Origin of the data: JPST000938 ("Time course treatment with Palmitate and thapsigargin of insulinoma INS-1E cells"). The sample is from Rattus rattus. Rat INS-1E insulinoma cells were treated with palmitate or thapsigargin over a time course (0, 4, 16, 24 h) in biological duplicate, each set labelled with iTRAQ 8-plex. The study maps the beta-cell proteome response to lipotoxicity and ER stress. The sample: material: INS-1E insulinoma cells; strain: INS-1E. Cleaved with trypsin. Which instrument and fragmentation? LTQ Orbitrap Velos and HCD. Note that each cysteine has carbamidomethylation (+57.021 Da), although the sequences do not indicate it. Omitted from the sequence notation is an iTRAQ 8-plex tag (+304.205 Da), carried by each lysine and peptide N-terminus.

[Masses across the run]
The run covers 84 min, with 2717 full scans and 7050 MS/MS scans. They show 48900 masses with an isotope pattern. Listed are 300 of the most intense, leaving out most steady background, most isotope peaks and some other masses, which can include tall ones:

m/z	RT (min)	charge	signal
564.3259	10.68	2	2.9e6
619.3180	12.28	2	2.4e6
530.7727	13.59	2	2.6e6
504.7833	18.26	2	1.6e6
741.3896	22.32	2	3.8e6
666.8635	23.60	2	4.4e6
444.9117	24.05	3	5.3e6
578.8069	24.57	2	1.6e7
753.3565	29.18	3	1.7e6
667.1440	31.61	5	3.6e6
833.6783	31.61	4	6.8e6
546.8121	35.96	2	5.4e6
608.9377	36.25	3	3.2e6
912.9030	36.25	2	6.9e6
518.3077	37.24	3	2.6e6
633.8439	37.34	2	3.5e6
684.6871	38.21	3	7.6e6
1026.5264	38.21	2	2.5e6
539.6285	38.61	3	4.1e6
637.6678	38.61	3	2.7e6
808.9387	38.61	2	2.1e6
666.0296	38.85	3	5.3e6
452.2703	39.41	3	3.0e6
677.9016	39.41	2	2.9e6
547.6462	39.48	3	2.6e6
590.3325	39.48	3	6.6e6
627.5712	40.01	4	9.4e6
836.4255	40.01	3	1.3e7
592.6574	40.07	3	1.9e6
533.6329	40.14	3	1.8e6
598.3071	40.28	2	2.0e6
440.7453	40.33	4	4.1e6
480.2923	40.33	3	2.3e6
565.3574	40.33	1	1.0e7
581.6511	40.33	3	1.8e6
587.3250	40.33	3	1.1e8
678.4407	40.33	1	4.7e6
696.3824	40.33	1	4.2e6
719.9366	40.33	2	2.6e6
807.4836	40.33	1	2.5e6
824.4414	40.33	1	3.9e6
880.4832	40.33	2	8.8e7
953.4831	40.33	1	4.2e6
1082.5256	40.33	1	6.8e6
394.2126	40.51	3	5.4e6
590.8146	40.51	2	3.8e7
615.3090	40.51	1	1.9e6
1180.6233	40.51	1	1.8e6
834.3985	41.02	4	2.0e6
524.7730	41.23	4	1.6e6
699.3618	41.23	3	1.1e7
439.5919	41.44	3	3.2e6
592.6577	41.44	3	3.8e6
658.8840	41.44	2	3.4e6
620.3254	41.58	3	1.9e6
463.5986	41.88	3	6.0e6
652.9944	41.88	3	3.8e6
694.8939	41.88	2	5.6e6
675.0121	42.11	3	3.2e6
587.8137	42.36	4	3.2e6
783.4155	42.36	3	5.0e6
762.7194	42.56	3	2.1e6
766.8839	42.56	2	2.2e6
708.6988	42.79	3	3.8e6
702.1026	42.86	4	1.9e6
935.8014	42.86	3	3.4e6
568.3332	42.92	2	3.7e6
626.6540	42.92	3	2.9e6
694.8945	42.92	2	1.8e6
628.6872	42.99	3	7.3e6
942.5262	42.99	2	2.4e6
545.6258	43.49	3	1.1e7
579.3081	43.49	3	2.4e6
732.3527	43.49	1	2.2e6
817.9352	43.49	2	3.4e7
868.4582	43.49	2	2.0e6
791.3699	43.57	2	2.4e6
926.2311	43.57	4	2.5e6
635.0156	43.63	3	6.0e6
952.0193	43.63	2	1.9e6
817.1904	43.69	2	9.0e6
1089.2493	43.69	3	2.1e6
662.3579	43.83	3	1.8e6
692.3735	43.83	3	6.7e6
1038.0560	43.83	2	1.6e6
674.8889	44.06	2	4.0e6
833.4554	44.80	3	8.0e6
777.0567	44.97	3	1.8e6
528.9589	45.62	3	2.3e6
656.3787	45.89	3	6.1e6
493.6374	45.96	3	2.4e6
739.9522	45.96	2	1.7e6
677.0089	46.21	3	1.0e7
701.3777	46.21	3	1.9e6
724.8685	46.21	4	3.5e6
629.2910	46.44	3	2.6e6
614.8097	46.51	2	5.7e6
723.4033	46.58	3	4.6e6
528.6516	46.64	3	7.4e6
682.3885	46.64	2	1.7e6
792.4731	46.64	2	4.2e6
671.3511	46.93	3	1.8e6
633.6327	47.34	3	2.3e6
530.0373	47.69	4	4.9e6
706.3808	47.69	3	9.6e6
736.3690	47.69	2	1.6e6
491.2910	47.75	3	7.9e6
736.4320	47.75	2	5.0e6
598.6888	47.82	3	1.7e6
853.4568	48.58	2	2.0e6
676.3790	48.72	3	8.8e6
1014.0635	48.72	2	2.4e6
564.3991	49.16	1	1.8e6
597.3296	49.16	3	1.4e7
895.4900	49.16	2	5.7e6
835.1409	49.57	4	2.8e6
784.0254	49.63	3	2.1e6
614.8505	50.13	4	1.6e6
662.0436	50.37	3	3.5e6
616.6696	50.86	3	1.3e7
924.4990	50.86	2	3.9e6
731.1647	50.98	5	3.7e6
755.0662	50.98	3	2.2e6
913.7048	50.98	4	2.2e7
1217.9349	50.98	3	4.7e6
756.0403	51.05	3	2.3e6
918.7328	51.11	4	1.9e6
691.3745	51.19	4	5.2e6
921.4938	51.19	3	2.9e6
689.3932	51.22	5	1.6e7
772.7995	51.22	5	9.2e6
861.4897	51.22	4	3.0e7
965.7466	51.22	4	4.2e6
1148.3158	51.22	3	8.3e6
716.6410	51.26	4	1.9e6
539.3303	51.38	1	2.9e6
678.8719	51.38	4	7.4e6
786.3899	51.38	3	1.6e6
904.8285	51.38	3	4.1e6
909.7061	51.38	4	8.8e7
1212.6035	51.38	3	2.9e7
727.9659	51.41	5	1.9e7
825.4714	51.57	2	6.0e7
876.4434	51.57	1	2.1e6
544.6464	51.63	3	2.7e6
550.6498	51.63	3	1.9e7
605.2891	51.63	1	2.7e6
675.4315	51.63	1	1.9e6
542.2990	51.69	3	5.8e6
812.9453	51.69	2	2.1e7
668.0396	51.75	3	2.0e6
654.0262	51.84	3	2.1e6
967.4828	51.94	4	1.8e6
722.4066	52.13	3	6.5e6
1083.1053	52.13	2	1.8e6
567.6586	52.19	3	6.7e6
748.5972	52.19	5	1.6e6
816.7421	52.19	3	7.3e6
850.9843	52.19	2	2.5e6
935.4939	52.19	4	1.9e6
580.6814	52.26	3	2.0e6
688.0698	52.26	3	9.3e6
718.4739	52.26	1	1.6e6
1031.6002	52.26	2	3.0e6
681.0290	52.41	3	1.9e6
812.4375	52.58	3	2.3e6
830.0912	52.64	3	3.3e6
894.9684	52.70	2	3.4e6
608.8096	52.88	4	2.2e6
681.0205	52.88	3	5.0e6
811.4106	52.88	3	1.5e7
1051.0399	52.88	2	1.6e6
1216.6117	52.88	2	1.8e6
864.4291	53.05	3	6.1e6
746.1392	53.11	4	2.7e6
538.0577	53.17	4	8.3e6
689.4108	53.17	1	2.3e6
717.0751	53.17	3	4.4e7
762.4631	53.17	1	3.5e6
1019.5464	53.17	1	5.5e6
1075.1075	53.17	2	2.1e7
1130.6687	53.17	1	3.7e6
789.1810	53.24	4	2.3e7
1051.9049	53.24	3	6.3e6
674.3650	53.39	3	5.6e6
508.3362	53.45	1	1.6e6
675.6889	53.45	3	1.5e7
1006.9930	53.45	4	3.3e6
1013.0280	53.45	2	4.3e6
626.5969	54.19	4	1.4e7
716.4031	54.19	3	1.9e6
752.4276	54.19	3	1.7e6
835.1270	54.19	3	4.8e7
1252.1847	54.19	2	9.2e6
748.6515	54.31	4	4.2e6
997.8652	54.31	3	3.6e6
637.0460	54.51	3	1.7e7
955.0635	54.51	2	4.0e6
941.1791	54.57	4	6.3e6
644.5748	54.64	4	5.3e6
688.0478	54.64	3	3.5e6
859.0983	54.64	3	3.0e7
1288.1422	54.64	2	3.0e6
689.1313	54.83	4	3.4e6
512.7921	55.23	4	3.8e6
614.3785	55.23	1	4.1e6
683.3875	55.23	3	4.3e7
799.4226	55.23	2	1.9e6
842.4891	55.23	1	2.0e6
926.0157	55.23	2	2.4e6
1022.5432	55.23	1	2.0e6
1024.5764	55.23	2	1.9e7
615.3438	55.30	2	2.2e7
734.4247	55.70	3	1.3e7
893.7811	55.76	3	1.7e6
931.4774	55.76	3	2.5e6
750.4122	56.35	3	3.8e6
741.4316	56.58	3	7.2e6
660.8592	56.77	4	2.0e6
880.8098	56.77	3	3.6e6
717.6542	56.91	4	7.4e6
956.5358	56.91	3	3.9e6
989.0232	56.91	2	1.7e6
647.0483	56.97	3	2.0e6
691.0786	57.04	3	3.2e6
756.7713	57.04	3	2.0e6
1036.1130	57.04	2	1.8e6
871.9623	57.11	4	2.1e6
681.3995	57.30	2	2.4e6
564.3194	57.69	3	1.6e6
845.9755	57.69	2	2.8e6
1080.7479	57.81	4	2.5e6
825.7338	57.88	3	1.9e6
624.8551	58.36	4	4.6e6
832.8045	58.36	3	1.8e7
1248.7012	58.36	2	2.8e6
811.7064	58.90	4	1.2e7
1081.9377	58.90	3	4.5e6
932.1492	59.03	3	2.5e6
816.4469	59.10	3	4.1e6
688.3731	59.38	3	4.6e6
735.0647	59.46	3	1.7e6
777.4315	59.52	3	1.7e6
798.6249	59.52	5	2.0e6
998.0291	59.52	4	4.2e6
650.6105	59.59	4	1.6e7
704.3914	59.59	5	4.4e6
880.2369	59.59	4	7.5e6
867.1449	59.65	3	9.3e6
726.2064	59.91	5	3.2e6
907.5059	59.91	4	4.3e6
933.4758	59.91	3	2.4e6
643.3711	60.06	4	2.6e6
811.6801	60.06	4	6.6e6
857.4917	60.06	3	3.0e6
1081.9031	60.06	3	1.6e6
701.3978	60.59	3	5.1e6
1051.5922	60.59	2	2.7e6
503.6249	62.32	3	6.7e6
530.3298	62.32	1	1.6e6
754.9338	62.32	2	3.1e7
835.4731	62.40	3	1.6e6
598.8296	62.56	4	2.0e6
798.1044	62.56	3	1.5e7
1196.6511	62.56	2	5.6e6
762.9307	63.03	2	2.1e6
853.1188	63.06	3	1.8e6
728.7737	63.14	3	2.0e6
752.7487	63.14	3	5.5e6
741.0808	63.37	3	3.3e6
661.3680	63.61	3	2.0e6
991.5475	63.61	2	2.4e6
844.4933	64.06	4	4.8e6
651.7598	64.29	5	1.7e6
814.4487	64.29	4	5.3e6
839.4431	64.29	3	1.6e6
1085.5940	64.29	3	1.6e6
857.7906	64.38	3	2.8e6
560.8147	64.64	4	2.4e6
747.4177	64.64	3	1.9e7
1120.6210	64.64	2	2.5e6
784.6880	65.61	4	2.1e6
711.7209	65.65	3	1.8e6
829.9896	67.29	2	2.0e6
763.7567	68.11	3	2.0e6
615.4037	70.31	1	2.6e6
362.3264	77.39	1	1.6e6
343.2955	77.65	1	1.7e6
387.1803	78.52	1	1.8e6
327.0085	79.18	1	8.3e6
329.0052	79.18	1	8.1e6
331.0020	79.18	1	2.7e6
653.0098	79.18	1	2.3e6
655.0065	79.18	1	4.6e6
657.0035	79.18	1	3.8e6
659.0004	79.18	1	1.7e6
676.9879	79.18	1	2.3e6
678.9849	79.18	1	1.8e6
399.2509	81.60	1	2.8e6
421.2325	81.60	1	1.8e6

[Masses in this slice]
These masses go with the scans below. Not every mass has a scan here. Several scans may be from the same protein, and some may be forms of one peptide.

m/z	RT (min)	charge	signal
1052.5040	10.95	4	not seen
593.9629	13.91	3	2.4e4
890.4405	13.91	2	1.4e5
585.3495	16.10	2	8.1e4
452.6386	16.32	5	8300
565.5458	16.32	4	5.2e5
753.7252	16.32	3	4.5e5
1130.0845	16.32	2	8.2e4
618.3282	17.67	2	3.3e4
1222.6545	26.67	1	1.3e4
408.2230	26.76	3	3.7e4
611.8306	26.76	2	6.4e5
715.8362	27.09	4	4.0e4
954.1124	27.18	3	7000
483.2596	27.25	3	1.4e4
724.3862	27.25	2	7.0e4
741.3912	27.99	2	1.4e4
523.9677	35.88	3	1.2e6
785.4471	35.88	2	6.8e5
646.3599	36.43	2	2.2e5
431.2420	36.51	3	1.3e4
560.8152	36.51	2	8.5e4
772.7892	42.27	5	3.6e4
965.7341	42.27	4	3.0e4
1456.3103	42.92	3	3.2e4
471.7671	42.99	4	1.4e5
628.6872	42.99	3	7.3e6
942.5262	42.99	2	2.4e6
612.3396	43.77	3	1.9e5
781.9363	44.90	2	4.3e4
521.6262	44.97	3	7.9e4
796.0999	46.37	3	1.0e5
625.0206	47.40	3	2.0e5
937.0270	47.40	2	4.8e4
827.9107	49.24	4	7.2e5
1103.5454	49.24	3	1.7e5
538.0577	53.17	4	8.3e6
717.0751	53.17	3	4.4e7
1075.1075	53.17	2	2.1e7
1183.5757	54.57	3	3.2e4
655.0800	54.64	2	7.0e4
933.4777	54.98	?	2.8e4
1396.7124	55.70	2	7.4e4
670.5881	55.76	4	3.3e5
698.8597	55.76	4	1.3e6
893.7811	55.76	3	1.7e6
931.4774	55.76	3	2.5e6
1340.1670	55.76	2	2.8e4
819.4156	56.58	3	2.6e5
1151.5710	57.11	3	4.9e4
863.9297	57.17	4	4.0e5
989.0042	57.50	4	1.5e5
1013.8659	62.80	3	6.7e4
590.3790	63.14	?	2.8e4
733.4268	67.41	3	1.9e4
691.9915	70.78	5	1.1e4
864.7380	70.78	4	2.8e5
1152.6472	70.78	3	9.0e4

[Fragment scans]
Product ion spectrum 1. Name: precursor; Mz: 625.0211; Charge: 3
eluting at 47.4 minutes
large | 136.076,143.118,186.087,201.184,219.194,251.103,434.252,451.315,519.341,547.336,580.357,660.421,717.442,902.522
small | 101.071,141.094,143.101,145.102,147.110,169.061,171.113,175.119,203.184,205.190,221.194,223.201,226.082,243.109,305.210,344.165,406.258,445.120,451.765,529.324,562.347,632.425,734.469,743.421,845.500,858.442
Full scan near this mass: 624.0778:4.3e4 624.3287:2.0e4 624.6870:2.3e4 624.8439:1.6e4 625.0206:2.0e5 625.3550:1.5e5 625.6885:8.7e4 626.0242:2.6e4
Hits:
#1 ELLGQGIDYEK (almost certain, 99%)
Protein: COMM domain containing 4 (Commd4, A0A8I5ZSV2, Rattus norvegicus)
Labelled peaks:
101.071 imm Q
136.076 imm Y
143.118 LG-CO internal
171.113 LG internal
186.087 GQ internal
243.109 GQG internal
305.210 tag ion
406.258 a(1)
434.252 b(1)
451.315 y(1)
519.341 a(2)
529.324 b(2)-H2O
547.336 b(2)
562.347 y(2)-H2O
580.357 y(2)
632.425 a(3)
660.421 b(3)
717.442 b(4)
743.421 y(3)
845.500 b(5)
858.442 y(4)
902.522 b(6)

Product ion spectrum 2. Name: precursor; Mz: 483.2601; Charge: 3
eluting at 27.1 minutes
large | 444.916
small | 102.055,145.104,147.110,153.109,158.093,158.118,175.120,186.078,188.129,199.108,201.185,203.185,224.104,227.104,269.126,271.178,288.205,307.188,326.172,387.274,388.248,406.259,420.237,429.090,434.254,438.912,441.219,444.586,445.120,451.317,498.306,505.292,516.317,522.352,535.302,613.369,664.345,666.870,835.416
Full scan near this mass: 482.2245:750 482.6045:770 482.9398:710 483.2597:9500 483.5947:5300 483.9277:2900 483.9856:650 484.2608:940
Hits:
#1 TEEGNPEVLR (almost certain, 99%)
Protein: Son of sevenless homolog 1 (Drosophila) (Sos1, A6H9Q3, Rattus norvegicus)
Labelled peaks:
102.055 imm E
158.093 y(1)-NH3
175.120 y(1)
271.178 y(2)-NH3
288.205 y(2)
307.188 y(5)^2+
387.274 y(3)
406.259 b(1)
498.306 y(4)-H2O
516.317 y(4)
535.302 b(2)
613.369 y(5)
664.345 b(3)
835.416 b(5)

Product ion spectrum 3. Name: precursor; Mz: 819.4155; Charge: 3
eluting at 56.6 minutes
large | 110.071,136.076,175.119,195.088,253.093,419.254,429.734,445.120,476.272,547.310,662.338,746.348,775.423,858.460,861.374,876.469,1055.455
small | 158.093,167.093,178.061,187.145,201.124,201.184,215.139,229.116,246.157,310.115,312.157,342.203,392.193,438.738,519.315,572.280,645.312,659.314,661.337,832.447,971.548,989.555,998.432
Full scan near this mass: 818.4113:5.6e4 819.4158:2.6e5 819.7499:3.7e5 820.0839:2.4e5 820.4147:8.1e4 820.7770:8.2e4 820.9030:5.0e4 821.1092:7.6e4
Hits:
#1 NGADLTLLDALGHDSSYYAR (almost certain, 99%)
Protein: Uveal autoantigen with coiled-coil domains and ankyrin repeats (Uaca, A6J551, Rattus norvegicus)
Labelled peaks:
110.071 imm H
136.076 imm Y
158.093 y(1)-NH3
167.093 GH-CO internal
175.119 y(1)
187.145 LT-CO internal
195.088 GH internal
201.124 DL-CO internal
215.139 LT internal
229.116 DL internal
246.157 y(2)
253.093 HD internal
310.115 GHD internal
342.203 LLD internal
392.193 y(3)-NH3
419.254 b(1)
476.272 b(2)
519.315 a(3)
547.310 b(3)
572.280 y(4)
645.312 b(4)-NH3
659.314 y(5)
662.338 b(4)
746.348 y(6)
775.423 b(5)
858.460 b(6)-H2O
861.374 y(7)
876.469 b(6)
971.548 b(7)-H2O
989.555 b(7)
998.432 y(8)
1055.455 y(9)

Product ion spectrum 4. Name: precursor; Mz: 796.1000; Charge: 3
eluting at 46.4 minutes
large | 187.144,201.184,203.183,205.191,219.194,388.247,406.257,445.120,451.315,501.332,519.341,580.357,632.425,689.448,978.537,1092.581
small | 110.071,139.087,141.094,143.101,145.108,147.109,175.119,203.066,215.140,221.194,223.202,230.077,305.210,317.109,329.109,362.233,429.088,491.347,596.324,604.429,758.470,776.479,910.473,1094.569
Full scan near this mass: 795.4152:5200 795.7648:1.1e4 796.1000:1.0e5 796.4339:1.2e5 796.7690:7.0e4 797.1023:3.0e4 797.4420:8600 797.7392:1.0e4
Hits:
#1 TILGSSDNVATLSNEEK (almost certain, 99%)
Protein: Family with sequence similarity 169, member A (Fam169a, A0A8I6G2A6, Rattus norvegicus)
Labelled peaks:
187.144 TL-CO internal
203.066 SD internal
215.140 TL internal
230.077 DN internal
305.210 tag ion
317.109 SDN internal
406.257 b(1)
451.315 y(1)
491.347 a(2)
501.332 b(2)-H2O
519.341 b(2)
580.357 y(2)
604.429 a(3)
632.425 b(3)
689.448 b(4)
758.470 b(5)-H2O
776.479 b(5)
910.473 y(5)
978.537 b(7)
1092.581 b(8)

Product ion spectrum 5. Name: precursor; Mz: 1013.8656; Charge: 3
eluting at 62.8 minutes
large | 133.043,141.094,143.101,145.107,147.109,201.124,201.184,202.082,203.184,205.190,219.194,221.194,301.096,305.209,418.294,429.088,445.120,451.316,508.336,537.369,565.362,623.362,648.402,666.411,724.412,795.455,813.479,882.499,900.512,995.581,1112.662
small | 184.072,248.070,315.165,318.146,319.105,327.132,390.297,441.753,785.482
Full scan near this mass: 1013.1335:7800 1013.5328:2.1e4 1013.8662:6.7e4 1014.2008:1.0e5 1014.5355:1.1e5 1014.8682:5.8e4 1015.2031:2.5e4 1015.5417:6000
Hits:
#1 LFTFSLVNSCGTADINSLATDGK (almost certain, 99%)
Protein: Ubiquitin carboxyl-terminal hydrolase 4 (Usp4, B2GUZ1, Rattus norvegicus)
Labelled peaks:
133.043 imm C(cam)
184.072 NS-H2O internal
201.124 SL internal
202.082 NS internal
248.070 SC internal
301.096 CGT-H2O internal
305.209 tag ion
315.165 INS internal
319.105 CGT internal
390.297 a(1)
418.294 b(1)
451.316 y(1)
508.336 y(2)
537.369 a(2)
565.362 b(2)
623.362 y(3)
648.402 b(3)-H2O
666.411 b(3)
724.412 y(4)
785.482 a(4)
795.455 y(5)
813.479 b(4)
882.499 b(5)-H2O
900.512 b(5)
1112.662 b(7)

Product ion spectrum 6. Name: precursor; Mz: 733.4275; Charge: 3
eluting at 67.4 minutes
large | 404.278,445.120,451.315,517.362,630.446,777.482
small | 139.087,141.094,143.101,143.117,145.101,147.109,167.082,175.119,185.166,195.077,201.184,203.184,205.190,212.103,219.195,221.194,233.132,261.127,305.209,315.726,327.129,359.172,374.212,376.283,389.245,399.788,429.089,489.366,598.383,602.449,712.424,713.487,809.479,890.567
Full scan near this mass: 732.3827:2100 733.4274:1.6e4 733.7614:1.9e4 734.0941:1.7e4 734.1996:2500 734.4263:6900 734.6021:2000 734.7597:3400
Hits:
#1 VLLM(ox)LVDGIDPNFK (almost certain, 99%)
Protein: Euchromatic histone lysine methyltransferase 1 (Ehmt1, A0A8I6AB09, Rattus norvegicus)
Labelled peaks:
212.103 PN internal
233.132 LM(ox)-CO internal
261.127 LM(ox) internal
305.209 tag ion
327.129 DPN internal
359.172 PNF internal
374.212 LLM(ox) internal
376.283 a(1)
404.278 b(1)
451.315 y(1)
489.366 a(2)
517.362 b(2)
598.383 y(2)
602.449 a(3)
630.446 b(3)
712.424 y(3)
713.487 b(4)-CH4SO
777.482 b(4)
809.479 y(4)
890.567 b(5)

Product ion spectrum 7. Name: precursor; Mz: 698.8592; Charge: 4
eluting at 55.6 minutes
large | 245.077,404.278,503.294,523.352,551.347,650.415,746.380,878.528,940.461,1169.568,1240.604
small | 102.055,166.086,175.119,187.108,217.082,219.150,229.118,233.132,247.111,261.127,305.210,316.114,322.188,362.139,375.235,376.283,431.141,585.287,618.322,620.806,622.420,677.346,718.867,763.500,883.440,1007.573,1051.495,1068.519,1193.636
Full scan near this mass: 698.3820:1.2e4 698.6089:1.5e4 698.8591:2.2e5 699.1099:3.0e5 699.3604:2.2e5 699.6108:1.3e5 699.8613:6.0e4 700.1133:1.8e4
Hits:
#1 VFVLDEADVM(ox)IATQGHQDQSIR (almost certain, 99%)
Protein: RNA helicase (Ddx19b, A0A8I6GAE6, Rattus norvegicus)
Labelled peaks:
102.055 imm E
175.119 y(1)
217.082 DE-CO internal
229.118 LD internal
233.132 M(ox)I-CO internal
245.077 DE internal
247.111 VM(ox) internal
261.127 M(ox)I internal
305.210 tag ion
316.114 DEA internal
362.139 DVM(ox) internal
375.235 y(3)
376.283 a(1)
404.278 b(1)
431.141 DEAD internal
503.294 y(4)
523.352 a(2)
551.347 b(2)
585.287 y(10)^2+
618.322 y(5)
620.806 y(11)^2+
622.420 a(3)
650.415 b(3)
677.346 y(12)^2+
746.380 y(6)
763.500 b(4)
878.528 b(5)
883.440 y(7)
940.461 y(8)
1007.573 b(6)
1051.495 y(9)-NH3
1068.519 y(9)
1169.568 y(10)
1193.636 b(8)
1240.604 y(11)

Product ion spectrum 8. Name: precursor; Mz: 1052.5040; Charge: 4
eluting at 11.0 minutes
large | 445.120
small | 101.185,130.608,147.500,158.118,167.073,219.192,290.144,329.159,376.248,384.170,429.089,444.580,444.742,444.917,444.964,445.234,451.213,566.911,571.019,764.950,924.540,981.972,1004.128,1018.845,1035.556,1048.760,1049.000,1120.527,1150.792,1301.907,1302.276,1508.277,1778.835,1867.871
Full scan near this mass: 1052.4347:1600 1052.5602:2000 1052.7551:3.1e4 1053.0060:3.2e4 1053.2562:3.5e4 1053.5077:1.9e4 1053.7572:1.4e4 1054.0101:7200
Hits: no reliable match

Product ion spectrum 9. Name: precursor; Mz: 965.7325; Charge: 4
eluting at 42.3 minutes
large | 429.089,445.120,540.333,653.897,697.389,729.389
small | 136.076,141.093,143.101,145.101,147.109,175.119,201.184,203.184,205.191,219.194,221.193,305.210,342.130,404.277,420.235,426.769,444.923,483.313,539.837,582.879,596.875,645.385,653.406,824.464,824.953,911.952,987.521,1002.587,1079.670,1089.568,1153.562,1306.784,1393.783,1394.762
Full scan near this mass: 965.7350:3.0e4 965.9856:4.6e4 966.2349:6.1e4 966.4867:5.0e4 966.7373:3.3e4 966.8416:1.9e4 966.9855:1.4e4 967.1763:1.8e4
Hits:
#1 DKLNINPEDGM(ox)ADYSDPSYVKQM(ox)ER (highly likely, 90%)
Protein: Cell division cycle 5-like protein (Cdc5l, O08837, Rattus norvegicus)
Labelled peaks:
136.076 imm Y
175.119 y(1)
305.210 tag ion
342.130 PED internal
420.235 b(1)
426.769 b(2)^2+
483.313 b(3)^2+
540.333 b(4)^2+
596.875 b(5)^2+
645.385 b(6)-NH3^2+
653.897 b(6)^2+
697.389 y(9)-CH4SO^2+
729.389 y(9)^2+
824.464 b(9)^2+
824.953 b(9)^2+ iso1
911.952 y(12)^2+
1079.670 b(4)
1306.784 b(6)
1393.783 y(9)-CH4SO

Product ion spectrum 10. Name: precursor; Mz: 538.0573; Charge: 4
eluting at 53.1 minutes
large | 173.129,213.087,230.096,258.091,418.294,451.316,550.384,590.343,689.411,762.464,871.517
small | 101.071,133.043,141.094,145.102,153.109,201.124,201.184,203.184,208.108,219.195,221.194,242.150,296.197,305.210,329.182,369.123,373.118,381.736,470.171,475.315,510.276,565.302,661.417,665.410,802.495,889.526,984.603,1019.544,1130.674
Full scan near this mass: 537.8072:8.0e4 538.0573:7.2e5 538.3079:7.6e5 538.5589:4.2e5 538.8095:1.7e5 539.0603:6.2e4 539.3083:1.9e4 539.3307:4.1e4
Hits:
#1 LGDVISIQPCPDVK (almost certain, 99%)
Protein: Transitional endoplasmic reticulum ATPase (Vcp, P46462, Rattus norvegicus)
Labelled peaks:
101.071 imm Q
133.043 imm C(cam)
173.129 IS-CO internal
201.124 IS internal
213.087 PD internal
230.096 PC-CO internal
242.150 IQ internal
258.091 PC internal
305.210 tag ion
329.182 SIQ internal
373.118 CPD internal
381.736 y(4)^2+
418.294 b(1)
451.316 y(1)
470.171 PCPD internal
475.315 b(2)
510.276 y(6)^2+
550.384 y(2)
565.302 y(7)-H2O^2+
590.343 b(3)
661.417 a(4)
665.410 y(3)
689.411 b(4)
762.464 y(4)
802.495 b(5)
871.517 b(6)-H2O
889.526 b(6)
984.603 b(7)-H2O
1019.544 y(6)
1130.674 b(8)

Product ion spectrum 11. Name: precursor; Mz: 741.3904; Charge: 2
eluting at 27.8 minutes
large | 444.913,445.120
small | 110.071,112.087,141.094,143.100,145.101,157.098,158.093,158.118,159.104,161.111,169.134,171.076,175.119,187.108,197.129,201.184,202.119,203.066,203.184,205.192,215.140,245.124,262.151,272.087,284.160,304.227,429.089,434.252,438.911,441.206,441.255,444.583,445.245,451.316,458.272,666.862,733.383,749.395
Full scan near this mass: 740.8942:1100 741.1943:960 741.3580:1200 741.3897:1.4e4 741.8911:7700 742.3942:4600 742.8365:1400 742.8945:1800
Hits:
#1 EISDSSTPVSR (highly likely, 90%)
Protein: UDP-glucose:glycoprotein glucosyltransferase 1 (Uggt1, Q9JLA3, Rattus norvegicus)
Labelled peaks:
112.087 imm R-NH3
158.093 y(1)-NH3
175.119 y(1)
245.124 y(2)-NH3
262.151 y(2)
434.252 b(1)
458.272 y(4)
733.383 y(7)
749.395 b(4)

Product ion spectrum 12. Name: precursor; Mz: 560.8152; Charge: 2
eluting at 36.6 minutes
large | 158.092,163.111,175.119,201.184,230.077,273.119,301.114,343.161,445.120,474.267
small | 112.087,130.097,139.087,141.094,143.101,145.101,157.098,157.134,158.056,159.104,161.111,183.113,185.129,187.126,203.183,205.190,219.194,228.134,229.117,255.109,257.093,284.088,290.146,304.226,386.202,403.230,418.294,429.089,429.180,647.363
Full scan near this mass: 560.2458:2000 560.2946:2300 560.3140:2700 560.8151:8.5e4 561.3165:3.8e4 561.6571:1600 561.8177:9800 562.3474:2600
Hits:
#1 LNDALDR (almost certain, 99%)
Protein: Microtubule-actin cross-linking factor 1 (Macf1, D3ZHV2, Rattus norvegicus)
Labelled peaks:
112.087 imm R-NH3
157.134 AL-CO internal
158.092 y(1)-NH3
175.119 y(1)
185.129 AL internal
229.117 LD internal
230.077 ND internal
273.119 y(2)-NH3
290.146 y(2)
301.114 NDA internal
386.202 y(3)-NH3
403.230 y(3)
418.294 b(1)
474.267 y(4)
647.363 b(3)

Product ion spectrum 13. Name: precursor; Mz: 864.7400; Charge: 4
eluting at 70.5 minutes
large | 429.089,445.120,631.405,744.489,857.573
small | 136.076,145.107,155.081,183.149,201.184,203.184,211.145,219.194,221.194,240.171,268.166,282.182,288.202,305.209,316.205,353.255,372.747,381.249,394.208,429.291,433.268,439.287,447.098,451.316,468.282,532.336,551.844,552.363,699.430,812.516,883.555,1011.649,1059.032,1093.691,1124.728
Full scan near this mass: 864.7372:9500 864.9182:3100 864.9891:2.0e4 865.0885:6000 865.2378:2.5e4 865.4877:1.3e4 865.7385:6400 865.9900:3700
Hits:
#1 QVVLIPGLISGLEEDQYGM(ox)PLAIFTK (almost certain, 99%)
Protein: AVL9 cell migration associated (Avl9, A0ABK0LC07, Rattus norvegicus)
Labelled peaks:
136.076 imm Y
155.081 PG internal
183.149 IP-CO internal
211.145 IP internal
268.166 IPG internal
282.182 PLA internal
305.209 tag ion
381.249 LIPG internal
433.268 b(1)
451.316 y(1)
468.282 PGLIS internal
532.336 b(2)
552.363 y(2)
631.405 b(3)
699.430 y(3)
744.489 b(4)
812.516 y(4)
857.573 b(5)
883.555 y(5)
1011.649 b(7)
1093.691 y(7)
1124.728 b(8)

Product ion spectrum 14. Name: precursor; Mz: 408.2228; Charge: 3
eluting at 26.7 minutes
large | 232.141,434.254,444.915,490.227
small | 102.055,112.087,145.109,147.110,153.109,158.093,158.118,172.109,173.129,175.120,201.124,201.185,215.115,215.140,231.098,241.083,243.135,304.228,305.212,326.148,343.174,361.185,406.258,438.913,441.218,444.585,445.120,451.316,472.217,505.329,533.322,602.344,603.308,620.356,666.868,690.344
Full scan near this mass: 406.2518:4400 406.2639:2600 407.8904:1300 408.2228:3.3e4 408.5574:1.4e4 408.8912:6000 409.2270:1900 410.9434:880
Hits:
#1 EVSLEEGR (almost certain, 99%)
Protein: GTP-binding protein REM 2 (Rem2, Q9WTY2, Rattus norvegicus)
Labelled peaks:
102.055 imm E
112.087 imm R-NH3
158.093 y(1)-NH3
173.129 SL-CO internal
175.120 y(1)
201.124 SL internal
215.115 y(2)-NH3
215.140 LE-CO internal
232.141 y(2)
243.135 LE internal
305.212 tag ion
343.174 y(3)-H2O
361.185 y(3)
406.258 a(1)
434.254 b(1)
472.217 y(4)-H2O
490.227 y(4)
505.329 a(2)
533.322 b(2)
602.344 b(3)-H2O
603.308 y(5)
620.356 b(3)
690.344 y(6)

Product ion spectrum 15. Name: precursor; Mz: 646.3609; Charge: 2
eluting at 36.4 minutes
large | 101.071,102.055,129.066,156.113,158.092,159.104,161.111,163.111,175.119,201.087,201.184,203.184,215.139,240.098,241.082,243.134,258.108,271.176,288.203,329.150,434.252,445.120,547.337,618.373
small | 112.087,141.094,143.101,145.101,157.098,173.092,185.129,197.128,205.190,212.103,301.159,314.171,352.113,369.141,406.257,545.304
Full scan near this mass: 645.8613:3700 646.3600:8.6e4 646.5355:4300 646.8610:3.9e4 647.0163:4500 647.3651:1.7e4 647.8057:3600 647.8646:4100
Hits:
#1 ELAEQELR (almost certain, 99%)
Protein: Ankyrin repeat domain 13a (Ankrd13a, A0A8I5ZL63, Rattus norvegicus)
Labelled peaks:
101.071 imm Q
102.055 imm E
112.087 imm R-NH3
158.092 y(1)-NH3
175.119 y(1)
271.176 y(2)-NH3
288.203 y(2)
314.171 LAE internal
329.150 AEQ internal
406.257 a(1)
434.252 b(1)
545.304 y(4)
547.337 b(2)
618.373 b(3)

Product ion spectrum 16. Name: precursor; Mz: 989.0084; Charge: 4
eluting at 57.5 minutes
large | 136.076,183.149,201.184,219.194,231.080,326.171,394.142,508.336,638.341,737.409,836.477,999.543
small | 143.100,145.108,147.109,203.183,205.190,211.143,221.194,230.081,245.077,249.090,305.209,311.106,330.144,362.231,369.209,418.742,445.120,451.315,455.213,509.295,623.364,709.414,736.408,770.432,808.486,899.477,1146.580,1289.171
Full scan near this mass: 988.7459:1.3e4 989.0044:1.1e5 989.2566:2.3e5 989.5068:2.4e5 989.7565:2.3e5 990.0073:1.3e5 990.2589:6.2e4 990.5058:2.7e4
Hits:
#1 GFEVVYM(ox)TEPIDEYCVQQLKEFDGK (almost certain, 99%)
Protein: Heat shock protein HSP 90-beta (Hsp90ab1, P34058, Rattus norvegicus)
Labelled peaks:
136.076 imm Y
183.149 PI-CO internal
211.143 PI internal
231.080 M(ox)T-H2O internal
245.077 DE internal
249.090 M(ox)T internal
305.209 tag ion
311.106 YM(ox) internal
326.171 PID internal
362.231 b(1)
451.315 y(1)
455.213 EPID internal
508.336 y(2)
509.295 b(2)
623.364 y(3)
638.341 b(3)
709.414 a(4)
737.409 b(4)
770.432 y(4)
808.486 a(5)
836.477 b(5)
899.477 y(5)
999.543 b(6)
1146.580 b(7)
1289.171 y(16)^2+

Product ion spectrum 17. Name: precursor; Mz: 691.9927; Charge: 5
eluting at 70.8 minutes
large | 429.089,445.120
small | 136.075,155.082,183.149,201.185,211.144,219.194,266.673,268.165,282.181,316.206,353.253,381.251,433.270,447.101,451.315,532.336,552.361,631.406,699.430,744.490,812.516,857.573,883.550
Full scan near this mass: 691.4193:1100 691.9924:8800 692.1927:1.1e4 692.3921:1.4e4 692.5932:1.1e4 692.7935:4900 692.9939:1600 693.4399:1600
Same neutral mass as scan 13, at another charge and at about the same time. Shared peaks include that scan's b(3), b(4), b(5), y(1), y(2), y(3), y(4) and y(5).
Hits:
#1 QVVLIPGLISGLEEDQYGM(ox)PLAIFTK (highly likely, 90%)
Protein: AVL9 cell migration associated (Avl9, A0ABK0LC07, Rattus norvegicus)
Labelled peaks:
136.075 imm Y
268.165 IPG internal
282.181 PLA internal
381.251 LIPG internal
433.270 b(1)
451.315 y(1)
532.336 b(2)
552.361 y(2)
631.406 b(3)
699.430 y(3)
744.490 b(4)
812.516 y(4)
857.573 b(5)
883.550 y(5)

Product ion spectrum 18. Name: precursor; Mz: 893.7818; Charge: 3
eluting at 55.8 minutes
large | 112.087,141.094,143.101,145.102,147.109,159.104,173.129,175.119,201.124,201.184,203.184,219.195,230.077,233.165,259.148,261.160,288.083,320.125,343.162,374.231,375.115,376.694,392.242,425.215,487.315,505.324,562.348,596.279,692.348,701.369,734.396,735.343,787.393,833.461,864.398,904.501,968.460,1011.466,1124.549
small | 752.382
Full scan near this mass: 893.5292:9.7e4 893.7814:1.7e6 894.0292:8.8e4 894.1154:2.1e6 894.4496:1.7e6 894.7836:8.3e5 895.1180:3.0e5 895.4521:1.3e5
Hits:
#1 SLGGDVASDGDFLIFEGNRYSR (almost certain, 99%)
Protein: Transcription elongation factor SPT5 (Supt5h, A0A8I5ZR84, Rattus norvegicus)
Labelled peaks:
112.087 imm R-NH3
175.119 y(1)
230.077 GGD internal
233.165 FL-CO internal
261.160 FL internal
288.083 DGD internal
320.125 GDF internal
343.162 LGGD internal
375.115 SDGD internal
376.694 y(6)^2+
392.242 b(1)
425.215 y(3)
487.315 b(2)-H2O
505.324 b(2)
562.348 b(3)
692.348 y(11)-H2O^2+
701.369 y(11)^2+
734.396 b(5)
735.343 y(6)-NH3
752.382 y(6)
787.393 y(13)^2+
833.461 b(6)
864.398 y(7)-NH3
904.501 b(7)
1011.466 y(8)-NH3
1124.549 y(9)-NH3

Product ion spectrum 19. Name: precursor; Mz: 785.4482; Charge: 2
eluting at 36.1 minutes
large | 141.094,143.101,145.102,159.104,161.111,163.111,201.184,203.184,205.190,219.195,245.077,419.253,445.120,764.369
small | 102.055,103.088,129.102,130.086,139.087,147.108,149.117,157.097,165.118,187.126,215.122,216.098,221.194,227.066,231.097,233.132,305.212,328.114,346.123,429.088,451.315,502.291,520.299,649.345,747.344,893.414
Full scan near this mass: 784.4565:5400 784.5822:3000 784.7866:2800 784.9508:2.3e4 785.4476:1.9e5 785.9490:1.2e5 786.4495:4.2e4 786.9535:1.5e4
Hits:
#1 NTEDEILK (almost certain, 99%)
Protein: Cell division cycle 5-like protein (Cdc5l, O08837, Rattus norvegicus)
Labelled peaks:
102.055 imm E
305.212 tag ion
419.253 b(1)
451.315 y(1)
502.291 b(2)-H2O
520.299 b(2)
649.345 b(3)
747.344 b(4)-NH3
764.369 b(4)
893.414 b(5)

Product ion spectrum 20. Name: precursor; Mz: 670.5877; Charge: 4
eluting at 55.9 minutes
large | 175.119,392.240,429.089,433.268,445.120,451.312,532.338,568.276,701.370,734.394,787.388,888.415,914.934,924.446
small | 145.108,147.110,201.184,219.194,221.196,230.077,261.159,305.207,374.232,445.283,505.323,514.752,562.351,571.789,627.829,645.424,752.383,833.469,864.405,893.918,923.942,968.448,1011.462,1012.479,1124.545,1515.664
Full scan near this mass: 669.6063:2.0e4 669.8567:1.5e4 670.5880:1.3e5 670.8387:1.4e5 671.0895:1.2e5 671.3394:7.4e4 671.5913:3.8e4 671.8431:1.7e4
The same neutral mass as scan 18, at another charge and at about the same time. Recurring here: scan 18's b(2), b(3), b(5), b(6), y(1), y(6), y(11)^2+ and y(13)^2+.
Hits:
#1 SLGGDVASDGDFLIFEGNRYSR (almost certain, 99%)
Protein: Transcription elongation factor SPT5 (Supt5h, A0A8I5ZR84, Rattus norvegicus)
Labelled peaks:
175.119 y(1)
230.077 GGD internal
261.159 FL internal
392.240 b(1)
505.323 b(2)
514.752 y(8)^2+
562.351 b(3)
627.829 y(10)^2+
701.370 y(11)^2+
734.394 b(5)
752.383 y(6)
787.388 y(13)^2+
833.469 b(6)
864.405 y(7)-NH3
888.415 y(15)^2+
914.934 y(16)-H2O^2+
923.942 y(16)^2+
1011.462 y(8)-NH3
1012.479 y(8)-NH3 iso1
1124.545 y(9)-NH3

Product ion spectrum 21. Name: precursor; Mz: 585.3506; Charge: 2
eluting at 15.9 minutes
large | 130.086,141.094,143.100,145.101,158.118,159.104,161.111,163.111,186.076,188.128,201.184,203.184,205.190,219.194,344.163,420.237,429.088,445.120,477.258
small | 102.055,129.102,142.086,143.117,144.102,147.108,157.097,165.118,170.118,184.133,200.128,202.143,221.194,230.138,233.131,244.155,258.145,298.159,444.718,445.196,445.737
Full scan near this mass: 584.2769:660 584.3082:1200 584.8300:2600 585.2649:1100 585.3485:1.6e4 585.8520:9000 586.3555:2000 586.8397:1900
Hits: no peptide assigned

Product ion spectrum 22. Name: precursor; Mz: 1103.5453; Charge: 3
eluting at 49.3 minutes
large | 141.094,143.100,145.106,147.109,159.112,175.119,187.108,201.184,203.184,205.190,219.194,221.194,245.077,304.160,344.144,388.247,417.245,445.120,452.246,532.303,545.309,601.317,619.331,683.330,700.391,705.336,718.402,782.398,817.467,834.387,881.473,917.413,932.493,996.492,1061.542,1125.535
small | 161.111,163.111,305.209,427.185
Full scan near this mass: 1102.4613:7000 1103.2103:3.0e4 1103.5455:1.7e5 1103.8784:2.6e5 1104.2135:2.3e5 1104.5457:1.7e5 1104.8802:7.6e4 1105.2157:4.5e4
Hits:
#1 M(ox)GSSVVDEISVEEVNKM(ox)ECQLER (almost certain, 99%)
Protein: Structural maintenance of chromosomes protein (Smc4, A0A8I5ZMN6, Rattus norvegicus)
Labelled peaks:
175.119 y(1)
304.160 y(2)
305.209 tag ion
344.144 VDE internal
417.245 y(3)
452.246 b(1)
532.303 b(3)-CH4SO
545.309 y(4)
619.331 b(4)-CH4SO
683.330 b(4)
705.336 y(5)
718.402 b(5)-CH4SO
782.398 b(5)
817.467 b(6)-CH4SO
834.387 y(6)
881.473 b(6)
917.413 y(7)-CH4SO
932.493 b(7)-CH4SO
996.492 b(7)
1061.542 b(8)-CH4SO
1125.535 b(8)

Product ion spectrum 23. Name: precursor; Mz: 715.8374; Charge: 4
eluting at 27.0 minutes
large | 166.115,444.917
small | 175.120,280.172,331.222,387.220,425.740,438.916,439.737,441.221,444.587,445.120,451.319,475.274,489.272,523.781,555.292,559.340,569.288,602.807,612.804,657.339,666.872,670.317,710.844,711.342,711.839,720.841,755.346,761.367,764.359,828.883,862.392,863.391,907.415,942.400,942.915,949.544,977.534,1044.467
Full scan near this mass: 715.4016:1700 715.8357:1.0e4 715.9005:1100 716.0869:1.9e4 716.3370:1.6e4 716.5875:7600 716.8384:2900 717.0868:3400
Hits:
#1 SRENSVCSDTSESSAADVDIDRR (almost certain, 99%)
Protein: URI1, prefoldin-like chaperone (Uri1, A0ABK0M3M5, Rattus norvegicus)
Labelled peaks:
166.115 y(2)^2+
175.120 y(1)
280.172 y(4)^2+
331.222 y(2)
387.220 y(6)^2+
439.737 b(5)^2+
489.272 b(6)^2+
559.340 y(4)
569.288 b(7)^2+
602.807 y(11)^2+
612.804 b(8)^2+
657.339 y(5)-NH3
670.317 b(9)^2+
710.844 y(13)^2+
711.342 precursor-H2O^4+
711.839 b(10)-H2O^2+
720.841 b(10)^2+
755.346 b(11)-H2O^2+
761.367 y(14)^2+
764.359 b(11)^2+
828.883 b(12)^2+
862.392 y(16)^2+
863.391 b(13)-H2O^2+
942.915 b(15)-NH3^2+
949.544 a(6)
977.534 b(6)
1044.467 b(17)^2+

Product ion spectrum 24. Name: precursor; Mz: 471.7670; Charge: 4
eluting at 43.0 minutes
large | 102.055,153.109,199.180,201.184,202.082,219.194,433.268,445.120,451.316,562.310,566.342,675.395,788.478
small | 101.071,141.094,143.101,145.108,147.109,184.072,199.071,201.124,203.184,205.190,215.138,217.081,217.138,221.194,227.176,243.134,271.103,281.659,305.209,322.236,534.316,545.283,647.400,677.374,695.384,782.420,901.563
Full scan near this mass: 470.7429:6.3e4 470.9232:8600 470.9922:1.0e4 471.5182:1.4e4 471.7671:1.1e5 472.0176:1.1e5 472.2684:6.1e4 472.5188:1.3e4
Hits:
#1 QELILSNSEDK (almost certain, 99%)
Protein: Coatomer subunit alpha (Copa, G3V6T1, Rattus norvegicus)
Labelled peaks:
101.071 imm Q
102.055 imm E
184.072 SN-H2O internal
199.071 SE-H2O internal
199.180 LI-CO internal
201.124 LS internal
202.082 SN internal
215.138 EL-CO internal
217.081 SE internal
227.176 LI internal
243.134 EL internal
305.209 tag ion
433.268 b(1)
451.316 y(1)
534.316 a(2)
545.283 b(2)-NH3
562.310 b(2)
566.342 y(2)
647.400 a(3)
675.395 b(3)
677.374 y(3)-H2O
695.384 y(3)
782.420 y(4)
788.478 b(4)
901.563 b(5)

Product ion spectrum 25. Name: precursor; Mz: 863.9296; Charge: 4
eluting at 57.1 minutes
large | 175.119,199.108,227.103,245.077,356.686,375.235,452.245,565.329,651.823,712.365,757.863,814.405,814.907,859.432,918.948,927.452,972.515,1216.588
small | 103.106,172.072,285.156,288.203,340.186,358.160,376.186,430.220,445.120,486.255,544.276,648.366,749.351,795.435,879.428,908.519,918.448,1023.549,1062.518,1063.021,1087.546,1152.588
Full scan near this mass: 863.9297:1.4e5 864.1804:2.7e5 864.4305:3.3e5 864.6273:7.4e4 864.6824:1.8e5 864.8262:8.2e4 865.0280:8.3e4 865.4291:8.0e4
Hits:
#1 M(ox)IM(ox)FLDELGNVPELPDTTEHSRTDLSR (almost certain, 99%)
Protein: Ras GTPase-activating protein 1 (Rasa1, P50904, Rattus norvegicus)
Labelled peaks:
172.072 GN internal
175.119 y(1)
199.108 PE-CO internal
227.103 PE internal
245.077 DE internal
285.156 LGN internal
340.186 PEL internal
358.160 LDE internal
375.235 y(3)
376.186 FLD internal
452.245 b(1)
486.255 y(8)^2+
565.329 b(2)
648.366 b(3)-CH4SO
651.823 y(11)^2+
712.365 b(3)
749.351 y(13)-NH3^2+
757.863 y(13)^2+
795.435 b(4)-CH4SO
814.405 y(14)^2+
814.907 y(14)^2+ iso1
859.432 b(4)
908.519 b(5)-CH4SO
918.448 y(16)-H2O^2+
918.948 y(16)-H2O^2+ iso1
927.452 y(16)^2+
972.515 b(5)
1023.549 b(6)-CH4SO
1062.518 y(19)^2+
1063.021 y(19)^2+ iso1
1087.546 b(6)
1152.588 b(7)-CH4SO
1216.588 b(7)

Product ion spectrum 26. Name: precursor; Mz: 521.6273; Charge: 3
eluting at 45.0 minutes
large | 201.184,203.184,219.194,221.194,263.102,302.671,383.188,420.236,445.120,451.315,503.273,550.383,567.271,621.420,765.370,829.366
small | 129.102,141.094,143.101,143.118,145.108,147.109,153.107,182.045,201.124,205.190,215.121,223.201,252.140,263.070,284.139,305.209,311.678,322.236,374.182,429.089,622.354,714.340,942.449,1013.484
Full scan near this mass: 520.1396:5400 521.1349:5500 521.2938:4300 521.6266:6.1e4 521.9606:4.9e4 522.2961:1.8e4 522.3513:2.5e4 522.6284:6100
Hits:
#1 DM(ox)FDIAVK (almost certain, 99%)
Protein: Tetratricopeptide repeat domain 13 (Ttc13, A0A8I5YBY2, Rattus norvegicus)
Labelled peaks:
263.102 FD internal
305.209 tag ion
420.236 b(1)
451.315 y(1)
503.273 b(2)-CH4SO
550.383 y(2)
567.271 b(2)
621.420 y(3)
714.340 b(3)
765.370 b(4)-CH4SO
829.366 b(4)
942.449 b(5)
1013.484 b(6)

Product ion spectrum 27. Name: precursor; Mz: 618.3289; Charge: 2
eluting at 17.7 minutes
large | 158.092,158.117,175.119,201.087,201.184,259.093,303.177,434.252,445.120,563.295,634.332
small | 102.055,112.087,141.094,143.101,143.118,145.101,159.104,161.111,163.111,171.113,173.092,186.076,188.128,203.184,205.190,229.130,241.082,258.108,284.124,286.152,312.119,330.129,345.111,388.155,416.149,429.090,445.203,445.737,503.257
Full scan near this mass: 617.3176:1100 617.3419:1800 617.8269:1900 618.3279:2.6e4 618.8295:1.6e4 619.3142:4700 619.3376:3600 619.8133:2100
Hits:
#1 EEAVAEGAR (almost certain, 99%)
Protein: Interferon regulatory factor 2 binding protein 1 (Irf2bp1, D4AAZ8, Rattus norvegicus)
Labelled peaks:
102.055 imm E
112.087 imm R-NH3
158.092 y(1)-NH3
175.119 y(1)
229.130 y(2)-NH3
258.108 AEG internal
286.152 y(3)-NH3
303.177 y(3)
434.252 b(1)
503.257 y(5)
563.295 b(2)
634.332 b(3)

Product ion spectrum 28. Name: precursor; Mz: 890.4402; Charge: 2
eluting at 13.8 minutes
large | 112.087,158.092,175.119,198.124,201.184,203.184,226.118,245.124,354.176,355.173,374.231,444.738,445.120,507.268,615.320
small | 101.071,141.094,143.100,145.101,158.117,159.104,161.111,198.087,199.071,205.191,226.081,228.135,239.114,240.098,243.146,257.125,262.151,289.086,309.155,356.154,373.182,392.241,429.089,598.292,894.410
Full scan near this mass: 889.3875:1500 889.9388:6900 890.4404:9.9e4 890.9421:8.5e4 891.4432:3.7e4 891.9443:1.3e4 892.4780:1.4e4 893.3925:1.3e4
Hits:
#1 SDGSENLGTPQQSR (highly likely, 90%)
Protein: Pericentriolar material 1 (Pcm1, A0A8I5ZUW5, Rattus norvegicus)
Labelled peaks:
101.071 imm Q
112.087 imm R-NH3
158.092 y(1)-NH3
175.119 y(1)
245.124 y(2)-NH3
262.151 y(2)
354.176 PQQ internal
373.182 y(3)-NH3
392.241 b(1)
507.268 b(2)
598.292 y(5)-NH3
615.320 y(5)
894.410 b(6)

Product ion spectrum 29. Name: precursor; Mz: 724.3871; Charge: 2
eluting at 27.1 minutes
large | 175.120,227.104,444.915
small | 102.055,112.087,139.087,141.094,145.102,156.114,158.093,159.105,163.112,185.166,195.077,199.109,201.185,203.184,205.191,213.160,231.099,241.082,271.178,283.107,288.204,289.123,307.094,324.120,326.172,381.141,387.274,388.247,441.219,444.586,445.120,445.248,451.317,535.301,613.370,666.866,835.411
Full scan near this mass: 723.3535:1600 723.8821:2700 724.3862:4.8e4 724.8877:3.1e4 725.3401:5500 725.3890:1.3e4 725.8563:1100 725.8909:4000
Same neutral mass as scan 2, in a different charge state and at about the same time. Recurring here: that scan's b(2), b(5), y(1), y(2), y(3) and y(5).
Hits:
#1 TEEGNPEVLR (almost certain, 99%)
Protein: Son of sevenless homolog 1 (Drosophila) (Sos1, A6H9Q3, Rattus norvegicus)
Labelled peaks:
102.055 imm E
112.087 imm R-NH3
158.093 y(1)-NH3
175.120 y(1)
271.178 y(2)-NH3
288.204 y(2)
387.274 y(3)
535.301 b(2)
613.370 y(5)
835.411 b(5)

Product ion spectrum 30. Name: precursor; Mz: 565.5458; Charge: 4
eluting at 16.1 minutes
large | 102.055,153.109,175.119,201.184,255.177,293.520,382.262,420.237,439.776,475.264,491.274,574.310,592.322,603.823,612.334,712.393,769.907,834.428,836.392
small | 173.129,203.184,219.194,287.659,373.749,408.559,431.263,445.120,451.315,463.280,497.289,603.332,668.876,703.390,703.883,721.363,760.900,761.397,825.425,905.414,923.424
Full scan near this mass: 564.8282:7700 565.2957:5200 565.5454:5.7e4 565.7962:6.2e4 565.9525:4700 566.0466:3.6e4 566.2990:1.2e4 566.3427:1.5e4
Hits:
#1 DATEDSITEDDKRR (almost certain, 99%)
Protein: Overexpressed in colon carcinoma 1 protein homolog (P0CD96, Rattus norvegicus)
Labelled peaks:
102.055 imm E
175.119 y(1)
255.177 y(3)^3+
293.520 y(4)^3+
373.749 y(3)-NH3^2+
382.262 y(3)^2+
408.559 y(7)^3+
420.237 b(1)
431.263 y(4)-NH3^2+
439.776 y(4)^2+
463.280 a(2)
475.264 y(9)^3+
491.274 b(2)
497.289 y(5)^2+
574.310 b(3)-H2O
592.322 b(3)
603.332 y(7)-H2O^2+
603.823 y(7)-NH3^2+
612.334 y(7)^2+
668.876 y(8)^2+
703.390 y(9)-H2O^2+
703.883 y(9)-NH3^2+
712.393 y(9)^2+
721.363 b(4)
760.900 y(10)-H2O^2+
761.397 y(10)-NH3^2+
769.907 y(10)^2+
825.425 y(11)-H2O^2+
834.428 y(11)^2+
836.392 b(5)
905.414 b(6)-H2O
923.424 b(6)

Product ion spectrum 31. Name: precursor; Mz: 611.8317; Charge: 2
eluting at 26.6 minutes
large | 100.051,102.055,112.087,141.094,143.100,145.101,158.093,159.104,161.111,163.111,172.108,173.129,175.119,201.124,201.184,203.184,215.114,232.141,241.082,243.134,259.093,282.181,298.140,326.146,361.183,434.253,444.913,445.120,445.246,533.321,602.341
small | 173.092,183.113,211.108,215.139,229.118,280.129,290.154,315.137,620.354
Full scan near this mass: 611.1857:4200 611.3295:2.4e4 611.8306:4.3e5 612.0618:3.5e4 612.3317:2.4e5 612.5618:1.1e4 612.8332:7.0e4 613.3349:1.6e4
Same neutral mass as scan 14, at another charge and at about the same time. The peaks in common include scan 14's b(1), b(2), b(3), y(1), y(2) and y(3).
Hits:
#1 EVSLEEGR (almost certain, 99%)
Protein: GTP-binding protein REM 2 (Rem2, Q9WTY2, Rattus norvegicus)
Labelled peaks:
102.055 imm E
112.087 imm R-NH3
158.093 y(1)-NH3
175.119 y(1)
215.114 y(2)-NH3
232.141 y(2)
361.183 y(3)
434.253 b(1)
533.321 b(2)
602.341 b(3)-H2O
620.354 b(3)

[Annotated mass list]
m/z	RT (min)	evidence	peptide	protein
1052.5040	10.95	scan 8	unassigned	-
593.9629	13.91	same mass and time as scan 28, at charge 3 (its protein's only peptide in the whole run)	SDGSENLGTPQQSR	Pcm1 (rests on one peptide)
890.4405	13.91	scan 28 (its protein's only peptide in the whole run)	SDGSENLGTPQQSR	Pcm1 (rests on one peptide)
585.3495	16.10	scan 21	unassigned	-
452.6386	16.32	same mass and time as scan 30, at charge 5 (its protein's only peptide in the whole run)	DATEDSITEDDKRR	Overexpressed in colon carcinoma 1 protein homolog (P0CD96) (rests on one peptide)
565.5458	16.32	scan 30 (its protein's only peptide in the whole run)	DATEDSITEDDKRR	Overexpressed in colon carcinoma 1 protein homolog (P0CD96) (rests on one peptide)
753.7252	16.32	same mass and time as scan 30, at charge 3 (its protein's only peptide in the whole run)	DATEDSITEDDKRR	Overexpressed in colon carcinoma 1 protein homolog (P0CD96) (rests on one peptide)
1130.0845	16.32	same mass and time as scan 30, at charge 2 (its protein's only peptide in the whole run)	DATEDSITEDDKRR	Overexpressed in colon carcinoma 1 protein homolog (P0CD96) (rests on one peptide)
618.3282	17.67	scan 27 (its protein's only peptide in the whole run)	EEAVAEGAR	Irf2bp1 (rests on one peptide)
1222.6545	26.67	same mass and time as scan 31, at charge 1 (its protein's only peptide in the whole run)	EVSLEEGR	Rem2 (rests on one peptide)
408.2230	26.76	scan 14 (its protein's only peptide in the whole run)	EVSLEEGR	Rem2 (rests on one peptide)
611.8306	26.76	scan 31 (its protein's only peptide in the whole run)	EVSLEEGR	Rem2 (rests on one peptide)
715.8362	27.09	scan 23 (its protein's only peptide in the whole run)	SRENSVCSDTSESSAADVDIDRR	Uri1 (rests on one peptide)
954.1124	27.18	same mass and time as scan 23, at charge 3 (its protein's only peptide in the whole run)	SRENSVCSDTSESSAADVDIDRR	Uri1 (rests on one peptide)
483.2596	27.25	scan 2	TEEGNPEVLR	Sos1
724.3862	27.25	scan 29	TEEGNPEVLR	Sos1
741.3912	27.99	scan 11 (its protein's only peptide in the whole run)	EISDSSTPVSR	Uggt1 (rests on one peptide)
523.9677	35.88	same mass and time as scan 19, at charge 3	NTEDEILK	Cdc5l
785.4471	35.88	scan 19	NTEDEILK	Cdc5l
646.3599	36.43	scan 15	ELAEQELR	Ankrd13a
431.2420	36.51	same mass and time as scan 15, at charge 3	ELAEQELR	Ankrd13a
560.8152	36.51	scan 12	LNDALDR	Macf1
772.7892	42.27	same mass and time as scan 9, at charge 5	DKLNINPEDGM(ox)ADYSDPSYVKQM(ox)ER	Cdc5l
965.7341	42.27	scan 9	DKLNINPEDGM(ox)ADYSDPSYVKQM(ox)ER	Cdc5l
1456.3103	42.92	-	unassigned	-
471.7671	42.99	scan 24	QELILSNSEDK	Copa
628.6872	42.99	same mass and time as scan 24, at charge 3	QELILSNSEDK	Copa
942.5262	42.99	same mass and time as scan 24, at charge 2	QELILSNSEDK	Copa
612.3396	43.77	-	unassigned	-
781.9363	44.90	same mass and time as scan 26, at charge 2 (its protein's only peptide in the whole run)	DM(ox)FDIAVK	Ttc13 (rests on one peptide)
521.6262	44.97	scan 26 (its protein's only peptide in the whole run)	DM(ox)FDIAVK	Ttc13 (rests on one peptide)
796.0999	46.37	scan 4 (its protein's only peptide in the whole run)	TILGSSDNVATLSNEEK	Fam169a (rests on one peptide)
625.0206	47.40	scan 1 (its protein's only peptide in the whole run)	ELLGQGIDYEK	Commd4 (rests on one peptide)
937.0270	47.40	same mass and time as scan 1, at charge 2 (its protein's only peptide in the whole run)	ELLGQGIDYEK	Commd4 (rests on one peptide)
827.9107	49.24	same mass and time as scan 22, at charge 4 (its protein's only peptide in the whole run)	M(ox)GSSVVDEISVEEVNKM(ox)ECQLER	Smc4 (rests on one peptide)
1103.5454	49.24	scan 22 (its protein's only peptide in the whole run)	M(ox)GSSVVDEISVEEVNKM(ox)ECQLER	Smc4 (rests on one peptide)
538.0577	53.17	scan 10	LGDVISIQPCPDVK	Vcp
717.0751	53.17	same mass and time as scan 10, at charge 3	LGDVISIQPCPDVK	Vcp
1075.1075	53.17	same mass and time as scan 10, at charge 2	LGDVISIQPCPDVK	Vcp
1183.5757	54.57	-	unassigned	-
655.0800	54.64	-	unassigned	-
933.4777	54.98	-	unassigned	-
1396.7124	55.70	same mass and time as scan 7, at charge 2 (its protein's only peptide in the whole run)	VFVLDEADVM(ox)IATQGHQDQSIR	Ddx19b (rests on one peptide)
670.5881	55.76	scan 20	SLGGDVASDGDFLIFEGNRYSR	Supt5h
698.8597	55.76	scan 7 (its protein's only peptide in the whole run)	VFVLDEADVM(ox)IATQGHQDQSIR	Ddx19b (rests on one peptide)
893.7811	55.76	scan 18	SLGGDVASDGDFLIFEGNRYSR	Supt5h
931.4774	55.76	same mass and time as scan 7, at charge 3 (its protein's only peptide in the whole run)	VFVLDEADVM(ox)IATQGHQDQSIR	Ddx19b (rests on one peptide)
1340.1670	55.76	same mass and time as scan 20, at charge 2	SLGGDVASDGDFLIFEGNRYSR	Supt5h
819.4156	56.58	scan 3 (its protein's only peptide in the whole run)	NGADLTLLDALGHDSSYYAR	Uaca (rests on one peptide)
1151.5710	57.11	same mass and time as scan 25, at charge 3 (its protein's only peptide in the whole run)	M(ox)IM(ox)FLDELGNVPELPDTTEHSRTDLSR	Rasa1 (rests on one peptide)
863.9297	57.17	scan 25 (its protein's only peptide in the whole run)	M(ox)IM(ox)FLDELGNVPELPDTTEHSRTDLSR	Rasa1 (rests on one peptide)
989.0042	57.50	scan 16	GFEVVYM(ox)TEPIDEYCVQQLKEFDGK	Hsp90ab1
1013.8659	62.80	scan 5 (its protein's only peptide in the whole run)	LFTFSLVNSCGTADINSLATDGK	Usp4 (rests on one peptide)
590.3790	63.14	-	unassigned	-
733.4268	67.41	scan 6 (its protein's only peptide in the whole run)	VLLM(ox)LVDGIDPNFK	Ehmt1 (rests on one peptide)
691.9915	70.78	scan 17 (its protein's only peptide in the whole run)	QVVLIPGLISGLEEDQYGM(ox)PLAIFTK	Avl9 (rests on one peptide)
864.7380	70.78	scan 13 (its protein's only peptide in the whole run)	QVVLIPGLISGLEEDQYGM(ox)PLAIFTK	Avl9 (rests on one peptide)
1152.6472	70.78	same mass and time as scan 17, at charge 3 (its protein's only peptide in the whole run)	QVVLIPGLISGLEEDQYGM(ox)PLAIFTK	Avl9 (rests on one peptide)

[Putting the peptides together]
- Scans 9 and 19: 2 peptides of Cell division cycle 5-like protein (Cdc5l, O08837, Rattus norvegicus). These scans cover residues 13-20 and 446-470 of its 802 residues.